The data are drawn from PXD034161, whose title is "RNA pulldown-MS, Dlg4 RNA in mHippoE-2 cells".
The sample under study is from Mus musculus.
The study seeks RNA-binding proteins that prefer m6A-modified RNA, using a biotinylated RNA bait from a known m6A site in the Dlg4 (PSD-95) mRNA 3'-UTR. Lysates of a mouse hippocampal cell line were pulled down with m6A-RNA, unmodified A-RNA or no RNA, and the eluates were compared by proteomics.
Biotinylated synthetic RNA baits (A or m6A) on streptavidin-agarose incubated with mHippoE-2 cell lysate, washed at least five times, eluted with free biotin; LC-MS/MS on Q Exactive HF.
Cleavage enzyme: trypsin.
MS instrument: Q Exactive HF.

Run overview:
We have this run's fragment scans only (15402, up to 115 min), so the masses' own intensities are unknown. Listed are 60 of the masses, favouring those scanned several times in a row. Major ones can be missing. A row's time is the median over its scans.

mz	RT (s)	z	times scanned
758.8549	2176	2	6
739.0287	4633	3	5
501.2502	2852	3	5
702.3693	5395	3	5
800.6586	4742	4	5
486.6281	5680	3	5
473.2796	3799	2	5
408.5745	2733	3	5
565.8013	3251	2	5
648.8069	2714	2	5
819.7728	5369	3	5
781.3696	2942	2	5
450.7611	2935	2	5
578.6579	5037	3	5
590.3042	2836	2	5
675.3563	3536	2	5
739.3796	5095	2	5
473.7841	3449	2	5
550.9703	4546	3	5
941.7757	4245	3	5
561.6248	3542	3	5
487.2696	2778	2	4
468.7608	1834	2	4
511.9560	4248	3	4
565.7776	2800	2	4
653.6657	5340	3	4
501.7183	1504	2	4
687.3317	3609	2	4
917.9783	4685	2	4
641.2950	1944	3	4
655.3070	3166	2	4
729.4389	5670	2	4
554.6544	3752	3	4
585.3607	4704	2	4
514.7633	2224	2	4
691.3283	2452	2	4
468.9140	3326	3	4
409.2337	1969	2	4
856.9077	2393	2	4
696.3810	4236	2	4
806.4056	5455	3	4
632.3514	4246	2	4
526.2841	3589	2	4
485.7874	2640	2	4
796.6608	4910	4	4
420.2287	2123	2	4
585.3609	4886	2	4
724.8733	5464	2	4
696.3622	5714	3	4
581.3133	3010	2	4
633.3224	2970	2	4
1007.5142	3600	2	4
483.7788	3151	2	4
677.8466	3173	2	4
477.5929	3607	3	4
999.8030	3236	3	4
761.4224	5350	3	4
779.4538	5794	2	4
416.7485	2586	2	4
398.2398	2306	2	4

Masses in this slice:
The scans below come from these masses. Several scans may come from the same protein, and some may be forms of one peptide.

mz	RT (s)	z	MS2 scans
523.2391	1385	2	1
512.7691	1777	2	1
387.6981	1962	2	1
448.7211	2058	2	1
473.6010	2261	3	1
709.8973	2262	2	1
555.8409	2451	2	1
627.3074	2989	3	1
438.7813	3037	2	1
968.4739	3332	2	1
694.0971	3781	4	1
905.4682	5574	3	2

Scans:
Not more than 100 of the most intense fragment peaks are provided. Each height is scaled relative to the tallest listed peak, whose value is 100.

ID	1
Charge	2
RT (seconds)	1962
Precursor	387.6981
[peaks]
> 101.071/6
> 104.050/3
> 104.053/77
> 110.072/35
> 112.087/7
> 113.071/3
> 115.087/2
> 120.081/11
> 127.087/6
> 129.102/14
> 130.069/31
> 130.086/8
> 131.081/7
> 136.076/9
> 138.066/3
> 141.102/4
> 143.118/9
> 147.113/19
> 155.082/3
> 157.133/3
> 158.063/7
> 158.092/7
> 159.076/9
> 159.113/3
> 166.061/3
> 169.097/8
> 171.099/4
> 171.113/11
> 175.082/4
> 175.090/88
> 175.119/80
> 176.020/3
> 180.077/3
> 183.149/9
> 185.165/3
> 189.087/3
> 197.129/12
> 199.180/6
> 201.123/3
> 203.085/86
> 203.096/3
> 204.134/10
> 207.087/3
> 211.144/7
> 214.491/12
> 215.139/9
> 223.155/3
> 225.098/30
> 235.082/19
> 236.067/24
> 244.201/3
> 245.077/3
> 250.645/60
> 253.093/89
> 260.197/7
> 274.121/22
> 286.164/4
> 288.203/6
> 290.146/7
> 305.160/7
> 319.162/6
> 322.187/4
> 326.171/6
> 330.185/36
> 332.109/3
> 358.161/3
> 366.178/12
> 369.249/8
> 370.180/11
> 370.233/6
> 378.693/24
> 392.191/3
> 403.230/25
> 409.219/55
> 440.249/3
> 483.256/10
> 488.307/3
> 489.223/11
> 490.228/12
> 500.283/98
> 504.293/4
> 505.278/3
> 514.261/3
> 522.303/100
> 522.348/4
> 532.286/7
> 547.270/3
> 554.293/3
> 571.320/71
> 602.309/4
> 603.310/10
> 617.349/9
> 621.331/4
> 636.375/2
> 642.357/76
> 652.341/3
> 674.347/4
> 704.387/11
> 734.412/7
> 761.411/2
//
Peak assignments: -
Match: not identified

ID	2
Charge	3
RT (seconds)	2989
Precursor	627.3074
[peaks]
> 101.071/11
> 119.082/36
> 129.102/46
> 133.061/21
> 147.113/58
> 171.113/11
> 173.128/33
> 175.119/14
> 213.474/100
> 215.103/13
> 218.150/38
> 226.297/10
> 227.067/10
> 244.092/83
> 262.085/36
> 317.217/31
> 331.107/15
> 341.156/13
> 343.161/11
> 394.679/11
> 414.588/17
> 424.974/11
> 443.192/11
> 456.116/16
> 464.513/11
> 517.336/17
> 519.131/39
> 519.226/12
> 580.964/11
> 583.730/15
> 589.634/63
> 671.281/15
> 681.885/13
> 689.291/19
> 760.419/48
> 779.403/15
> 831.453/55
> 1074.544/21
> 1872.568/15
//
Peak assignments: imm(Q) = 101.071; y(1)-H2O = 129.102; y(1) = 147.113; y(2) = 218.150; b(2) = 262.085; y(3) = 317.217; b(3)-H2O = 331.107; internal-VDQ = 343.161; internal-QANE = 443.192; y(5) = 517.336; b(5) = 519.226; b(7)-H2O = 689.291; y(7) = 760.419; y(8) = 831.453; y(10) = 1074.544
Match: TC[+57.0215]SIGSTVDQANESIVAK
Conf.: 0.99
Lower-ranked matches: none found

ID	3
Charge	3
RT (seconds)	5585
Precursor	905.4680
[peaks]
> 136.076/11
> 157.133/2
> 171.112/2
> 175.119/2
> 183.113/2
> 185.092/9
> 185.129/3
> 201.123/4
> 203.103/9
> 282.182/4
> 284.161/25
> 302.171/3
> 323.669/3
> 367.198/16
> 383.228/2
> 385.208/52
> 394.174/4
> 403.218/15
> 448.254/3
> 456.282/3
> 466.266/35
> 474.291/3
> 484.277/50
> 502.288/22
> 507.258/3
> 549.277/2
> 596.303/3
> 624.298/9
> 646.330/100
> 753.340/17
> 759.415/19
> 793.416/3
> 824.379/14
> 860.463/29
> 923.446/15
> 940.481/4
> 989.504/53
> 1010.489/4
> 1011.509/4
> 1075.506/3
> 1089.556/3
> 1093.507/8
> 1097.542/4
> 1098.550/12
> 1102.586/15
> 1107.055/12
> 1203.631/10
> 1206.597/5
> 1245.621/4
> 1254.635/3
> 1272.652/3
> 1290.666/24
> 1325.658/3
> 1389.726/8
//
Peak assignments: internal-AV = 171.112; y(1) = 175.119; internal-TV-H2O = 183.113; b(2)-H2O = 185.092; internal-TV = 201.123; b(2) = 203.103; b(3)-H2O = 284.161; b(3) = 302.171; y(5)^2 = 323.669; b(4)-H2O = 385.208; b(4) = 403.218; a(5) = 474.291; b(5)-H2O = 484.277; b(5) = 502.288; y(4) = 549.277; y(5) = 646.330; y(6) = 759.415; y(7) = 860.463; y(8) = 989.504; y(21)-NH3^2 = 1098.550; y(9) = 1102.586; y(21)^2 = 1107.055; y(10) = 1203.631; y(11)-H2O = 1272.652; y(11) = 1290.666; b(14) = 1325.658; y(12) = 1389.726
Match: TTVTVPSDGGPIEAVSTIETLPSWTR
Conf.: 0.99
Lower-ranked matches: none found

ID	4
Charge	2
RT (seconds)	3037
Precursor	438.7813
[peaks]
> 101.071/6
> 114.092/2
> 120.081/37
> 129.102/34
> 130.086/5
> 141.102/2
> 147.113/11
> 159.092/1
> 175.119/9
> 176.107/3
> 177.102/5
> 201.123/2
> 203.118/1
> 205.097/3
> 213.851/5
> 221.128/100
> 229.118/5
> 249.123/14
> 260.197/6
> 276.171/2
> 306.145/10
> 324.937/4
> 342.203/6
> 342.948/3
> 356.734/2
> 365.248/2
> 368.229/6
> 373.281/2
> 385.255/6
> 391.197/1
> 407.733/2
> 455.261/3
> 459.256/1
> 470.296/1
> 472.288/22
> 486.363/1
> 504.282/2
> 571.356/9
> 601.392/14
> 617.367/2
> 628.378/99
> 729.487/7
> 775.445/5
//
Peak assignments: imm(F) = 120.081; y(1)-H2O = 129.102; y(1)-NH3 = 130.086; y(1) = 147.113; y(2) = 260.197; b(2) = 276.171; internal-DLL = 342.203; y(6)-NH3^2 = 356.734; y(6)^2 = 365.248; y(3) = 373.281; b(3) = 391.197; internal-KDLL = 470.296; y(4) = 486.363; b(4) = 504.282; y(5) = 601.392; b(5) = 617.367; y(6) = 729.487
Match: FKDLLLK
Conf.: 0.99
Lower-ranked matches: none found

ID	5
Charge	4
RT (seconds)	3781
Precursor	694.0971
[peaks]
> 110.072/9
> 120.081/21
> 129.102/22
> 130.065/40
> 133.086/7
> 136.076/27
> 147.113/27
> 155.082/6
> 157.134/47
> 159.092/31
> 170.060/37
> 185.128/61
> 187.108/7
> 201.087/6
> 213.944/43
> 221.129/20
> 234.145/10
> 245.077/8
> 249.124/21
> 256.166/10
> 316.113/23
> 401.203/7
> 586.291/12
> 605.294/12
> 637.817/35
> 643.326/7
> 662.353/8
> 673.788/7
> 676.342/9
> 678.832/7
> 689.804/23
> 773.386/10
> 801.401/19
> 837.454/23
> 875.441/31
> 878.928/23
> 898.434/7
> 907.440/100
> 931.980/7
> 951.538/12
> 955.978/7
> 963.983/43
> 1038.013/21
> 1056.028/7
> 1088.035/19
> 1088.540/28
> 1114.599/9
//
Peak assignments: imm(H) = 110.072; imm(F) = 120.081; y(1)-H2O = 129.102; y(1) = 147.113; internal-GP = 155.082; a(2) = 157.134; b(2) = 185.128; internal-AE = 201.087; internal-TF-CO = 221.129; y(2) = 234.145; internal-ED = 245.077; internal-TF = 249.124; b(3) = 256.166; internal-AED = 316.113; y(16)^3 = 586.291; y(17)^3 = 605.294; y(17)-CH4SO^2 = 875.441; y(16)^2 = 878.928; y(17)-H2O^2 = 898.434; y(17)^2 = 907.440; y(18)-CH4SO^2 = 931.980; y(18)^2 = 963.983; y(20)^2 = 1088.035; y(20)^2 iso1 = 1088.540
Match: LAAEDVTFIGPDTHAIQAM[+15.9949]GDKIESK
Conf.: 0.90
Lower-ranked matches: none found

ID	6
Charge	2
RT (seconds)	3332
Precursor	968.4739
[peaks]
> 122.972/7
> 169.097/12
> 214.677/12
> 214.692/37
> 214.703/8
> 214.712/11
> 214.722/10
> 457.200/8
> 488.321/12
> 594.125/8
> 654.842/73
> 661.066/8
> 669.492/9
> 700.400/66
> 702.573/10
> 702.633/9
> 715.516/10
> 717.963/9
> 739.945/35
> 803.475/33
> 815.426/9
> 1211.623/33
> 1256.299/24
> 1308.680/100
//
Peak assignments: internal-PA = 169.097; y(4) = 488.321; y(12)^2 = 654.842; y(6) = 700.400; y(7) = 815.426; y(11) = 1211.623; y(12) = 1308.680
Match: GNPASSNPPAEVDPDTVLR
Conf.: 0.90
Lower-ranked matches: none found

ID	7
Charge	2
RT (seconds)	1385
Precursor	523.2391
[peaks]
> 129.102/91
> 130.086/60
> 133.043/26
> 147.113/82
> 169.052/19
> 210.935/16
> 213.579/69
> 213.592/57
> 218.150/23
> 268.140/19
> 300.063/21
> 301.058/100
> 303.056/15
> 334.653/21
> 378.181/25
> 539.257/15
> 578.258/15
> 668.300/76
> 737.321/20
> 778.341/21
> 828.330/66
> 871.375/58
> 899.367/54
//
Peak assignments: y(1)-H2O = 129.102; y(1)-NH3 = 130.086; imm(C(cam)) = 133.043; y(1) = 147.113; y(2) = 218.150; b(2) = 268.140; b(6)^2 = 334.653; y(3) = 378.181; b(5) = 539.257; y(5) = 578.258; b(6) = 668.300; y(7) = 778.341; b(7) = 828.330; a(8) = 871.375; b(8) = 899.367
Match: [-17.0265]-QRAEAEC[+57.0215]AK
Conf.: 0.99
Lower-ranked matches: none found

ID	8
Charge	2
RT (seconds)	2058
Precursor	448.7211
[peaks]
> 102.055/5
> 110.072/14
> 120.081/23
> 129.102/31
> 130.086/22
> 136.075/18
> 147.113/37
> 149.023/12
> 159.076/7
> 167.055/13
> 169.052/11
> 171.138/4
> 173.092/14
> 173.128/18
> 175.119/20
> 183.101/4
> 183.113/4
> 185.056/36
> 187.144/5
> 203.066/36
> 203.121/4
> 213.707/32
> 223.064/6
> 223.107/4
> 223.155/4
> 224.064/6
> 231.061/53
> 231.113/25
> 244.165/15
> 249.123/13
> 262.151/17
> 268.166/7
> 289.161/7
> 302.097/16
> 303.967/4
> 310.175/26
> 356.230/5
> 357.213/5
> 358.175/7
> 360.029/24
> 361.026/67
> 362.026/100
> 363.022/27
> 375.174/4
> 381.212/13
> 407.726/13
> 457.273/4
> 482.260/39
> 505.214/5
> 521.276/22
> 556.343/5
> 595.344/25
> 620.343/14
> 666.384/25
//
Peak assignments: y(1)-H2O = 129.102; y(1)-NH3 = 130.086; imm(Y) = 136.075; y(1) = 147.113; a(2) = 203.066; b(2) = 231.061; b(3) = 302.097; y(2) = 310.175; internal-AITA = 357.213; y(3) = 381.212; y(4) = 482.260; y(5) = 595.344; y(6) = 666.384
Match: DDAITAYK
Conf.: 0.99
Lower-ranked matches: none found

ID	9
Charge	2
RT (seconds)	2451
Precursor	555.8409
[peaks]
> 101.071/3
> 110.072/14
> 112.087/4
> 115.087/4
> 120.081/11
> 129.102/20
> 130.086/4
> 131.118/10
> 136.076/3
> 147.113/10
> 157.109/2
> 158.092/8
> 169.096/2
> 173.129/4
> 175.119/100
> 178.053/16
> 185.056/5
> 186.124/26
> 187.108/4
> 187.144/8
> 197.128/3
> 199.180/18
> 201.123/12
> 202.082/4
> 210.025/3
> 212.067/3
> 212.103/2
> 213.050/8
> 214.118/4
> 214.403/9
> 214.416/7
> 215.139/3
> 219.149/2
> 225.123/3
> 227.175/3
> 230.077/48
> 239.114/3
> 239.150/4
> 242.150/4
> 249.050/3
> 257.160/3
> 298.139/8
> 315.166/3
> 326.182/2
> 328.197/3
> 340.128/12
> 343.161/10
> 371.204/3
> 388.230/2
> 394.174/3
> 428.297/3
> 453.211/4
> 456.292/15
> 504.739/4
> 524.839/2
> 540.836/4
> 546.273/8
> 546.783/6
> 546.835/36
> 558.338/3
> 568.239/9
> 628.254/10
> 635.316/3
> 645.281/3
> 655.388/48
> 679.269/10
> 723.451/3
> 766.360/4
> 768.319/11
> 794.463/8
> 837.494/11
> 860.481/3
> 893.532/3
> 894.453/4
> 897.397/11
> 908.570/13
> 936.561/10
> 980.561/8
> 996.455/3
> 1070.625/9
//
Peak assignments: imm(R-NH3) = 112.087; y(1)-H2O = 157.109; y(1)-NH3 = 158.092; a(2) = 173.129; y(1) = 175.119; b(2) = 201.123; internal-GGV = 214.118; y(2)-NH3 = 257.160; y(7)^2 = 328.197; y(4)-NH3 = 371.204; y(4) = 388.230; a(4) = 428.297; b(4) = 456.292; precursor-H2O^2 = 546.835; y(6) = 558.338; y(7) = 655.388; b(7) = 723.451; y(8)-NH3 = 794.463; b(9) = 837.494; y(9)-NH3 = 893.532; a(10) = 908.570; b(10) = 936.561; y(10)-NH3 = 980.561
Match: LSVRPGIGGVR
Conf.: 0.99
Lower-ranked matches: none found

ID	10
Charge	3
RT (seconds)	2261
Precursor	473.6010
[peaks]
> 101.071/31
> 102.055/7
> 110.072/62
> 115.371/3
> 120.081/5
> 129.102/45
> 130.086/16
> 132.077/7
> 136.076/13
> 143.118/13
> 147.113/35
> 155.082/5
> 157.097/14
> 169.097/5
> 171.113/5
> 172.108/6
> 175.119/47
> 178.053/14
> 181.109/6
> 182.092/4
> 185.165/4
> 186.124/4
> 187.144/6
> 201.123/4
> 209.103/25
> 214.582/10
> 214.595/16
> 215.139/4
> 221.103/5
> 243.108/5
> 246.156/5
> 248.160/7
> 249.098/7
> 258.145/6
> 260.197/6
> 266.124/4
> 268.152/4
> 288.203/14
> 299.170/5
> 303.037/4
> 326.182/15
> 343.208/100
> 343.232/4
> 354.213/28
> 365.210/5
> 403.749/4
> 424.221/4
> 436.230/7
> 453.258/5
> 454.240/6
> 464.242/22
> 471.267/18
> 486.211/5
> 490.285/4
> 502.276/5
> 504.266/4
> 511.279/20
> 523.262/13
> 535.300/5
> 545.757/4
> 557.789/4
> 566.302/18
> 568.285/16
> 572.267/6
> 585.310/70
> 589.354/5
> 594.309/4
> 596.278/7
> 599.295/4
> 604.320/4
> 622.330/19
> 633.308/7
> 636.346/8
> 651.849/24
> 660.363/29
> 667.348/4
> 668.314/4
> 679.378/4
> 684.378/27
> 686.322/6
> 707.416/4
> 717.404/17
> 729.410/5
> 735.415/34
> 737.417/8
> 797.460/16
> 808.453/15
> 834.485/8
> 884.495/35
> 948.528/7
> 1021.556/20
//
Peak assignments: imm(Q) = 101.071; imm(H) = 110.072; a(2) = 129.102; internal-GI-CO = 143.118; b(2) = 157.097; internal-PA = 169.097; internal-GI = 171.113; y(3)^2 = 172.108; y(1) = 175.119; internal-SL = 201.123; internal-NQ = 243.108; y(2) = 246.156; internal-QH = 266.124; b(5)^2 = 268.152; internal-GIQ = 299.170; y(3)-NH3 = 326.182; y(3) = 343.208; internal-GIQH = 436.230; y(4)-H2O = 453.258; y(4)-NH3 = 454.240; y(4) = 471.267; y(9)-H2O^2 = 502.276; y(9)^2 = 511.279; b(5) = 535.300; y(10)-H2O^2 = 566.302; y(5)-NH3 = 568.285; y(5) = 585.310; b(6)-H2O = 604.320; b(6) = 622.330; y(12)-NH3^2 = 651.849; y(12)^2 = 660.363; y(6)-NH3 = 667.348; y(6) = 684.378; a(7) = 707.416; b(7)-H2O = 717.404; b(7) = 735.415; y(7) = 797.460; b(8) = 834.485; y(8) = 884.495; b(9) = 948.528; y(9) = 1021.556
Match: VGIQHSLVNQPAR
Conf.: 0.99
Lower-ranked matches: none found

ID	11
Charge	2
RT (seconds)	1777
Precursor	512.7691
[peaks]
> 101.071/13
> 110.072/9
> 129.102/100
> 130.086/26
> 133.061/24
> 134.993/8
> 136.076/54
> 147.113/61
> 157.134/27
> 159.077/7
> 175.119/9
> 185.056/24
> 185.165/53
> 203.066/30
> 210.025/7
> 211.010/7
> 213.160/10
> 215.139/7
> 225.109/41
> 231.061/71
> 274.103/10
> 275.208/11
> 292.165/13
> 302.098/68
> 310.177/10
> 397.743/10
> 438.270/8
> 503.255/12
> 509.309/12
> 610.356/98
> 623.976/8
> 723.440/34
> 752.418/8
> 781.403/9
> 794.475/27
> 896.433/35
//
Against scan 8, this peptide measures about 128.10 Da heavier. Shared peaks include that scan's b(2), b(3) and y(1). Moved by the same mass: that scan's y(2) to 438.270 (y(3) here), y(3) to 509.309 (y(4) here), y(4) to 610.356 (y(5) here), y(5) to 723.440 (y(6) here), y(6) to 794.475 (y(7) here).
Peak assignments: y(1)-H2O = 129.102; y(1)-NH3 = 130.086; imm(Y) = 136.076; y(1) = 147.113; a(2) = 203.066; internal-IT = 215.139; b(2) = 231.061; a(3) = 274.103; y(2) = 275.208; internal-YK = 292.165; b(3) = 302.098; y(7)^2 = 397.743; y(3) = 438.270; y(4) = 509.309; y(5) = 610.356; y(6) = 723.440; y(7) = 794.475
Match: DDAITAYKK
Conf.: 0.99
Lower-ranked matches: none found

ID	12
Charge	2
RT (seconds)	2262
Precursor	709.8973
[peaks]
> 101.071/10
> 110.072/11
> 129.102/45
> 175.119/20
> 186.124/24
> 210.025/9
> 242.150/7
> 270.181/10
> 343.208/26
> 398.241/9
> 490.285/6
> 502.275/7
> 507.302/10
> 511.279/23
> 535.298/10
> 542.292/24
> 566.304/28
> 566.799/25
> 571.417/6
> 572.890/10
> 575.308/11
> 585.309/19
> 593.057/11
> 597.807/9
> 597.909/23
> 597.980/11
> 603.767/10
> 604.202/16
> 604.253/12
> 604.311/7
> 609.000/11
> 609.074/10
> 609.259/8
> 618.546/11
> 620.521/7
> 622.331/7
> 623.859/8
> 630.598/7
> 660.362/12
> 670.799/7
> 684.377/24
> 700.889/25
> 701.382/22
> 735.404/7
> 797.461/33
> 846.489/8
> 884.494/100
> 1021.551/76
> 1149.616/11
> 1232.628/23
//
Same neutral mass as scan 10, in a different charge state and at about the same time. Shared peaks include that scan's y(3), y(5), y(6), y(7), y(8), y(9), y(9)^2 and y(12)^2.
Peak assignments: imm(Q) = 101.071; imm(H) = 110.072; a(2) = 129.102; y(1) = 175.119; internal-IQ = 242.150; b(3) = 270.181; y(3) = 343.208; b(4) = 398.241; y(9)-H2O^2 = 502.275; a(5) = 507.302; y(9)^2 = 511.279; b(5) = 535.298; y(10)-H2O^2 = 566.304; y(10)-NH3^2 = 566.799; y(10)^2 = 575.308; y(5) = 585.309; b(6) = 622.331; y(12)^2 = 660.362; y(6) = 684.377; precursor-H2O^2 = 700.889; precursor-NH3^2 = 701.382; y(7) = 797.461; y(8) = 884.494; y(9) = 1021.551; y(10) = 1149.616
Match: VGIQHSLVNQPAR
Conf.: 0.99
Lower-ranked matches: none found

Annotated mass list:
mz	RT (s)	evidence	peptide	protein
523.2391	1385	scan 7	[-17.0265]-QRAEAEC[+57.0215]AK	Racgap1
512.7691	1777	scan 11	DDAITAYKK	Poldip3
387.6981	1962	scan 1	unlabelled	-
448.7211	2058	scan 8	DDAITAYK	Poldip3
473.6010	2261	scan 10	VGIQHSLVNQPAR	Poldip3
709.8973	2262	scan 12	VGIQHSLVNQPAR	Poldip3
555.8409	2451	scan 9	LSVRPGIGGVR	Poldip3
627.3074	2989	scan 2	TC[+57.0215]SIGSTVDQANESIVAK	Racgap1
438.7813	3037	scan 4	FKDLLLK	Racgap1
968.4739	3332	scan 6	GNPASSNPPAEVDPDTVLR	Poldip3
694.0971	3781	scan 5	LAAEDVTFIGPDTHAIQAM[+15.9949]GDKIESK	Pcca
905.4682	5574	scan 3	TTVTVPSDGGPIEAVSTIETLPSWTR	Racgap1

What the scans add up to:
- Scans 2, 3, 4 and 7: 4 peptides of Rac GTPase-activating protein 1 (Racgap1, Q9WVM1). These scans cover residues 55-61, 88-96 and 202-245 of its 628 residues.
- Scans 6, 8, 9, 10, 11 and 12: 5 peptides of Polymerase delta-interacting protein 3 (Poldip3, Q8BG81). These scans cover residues 21-31, 34-46, 325-333 and 381-399 of its 420 residues.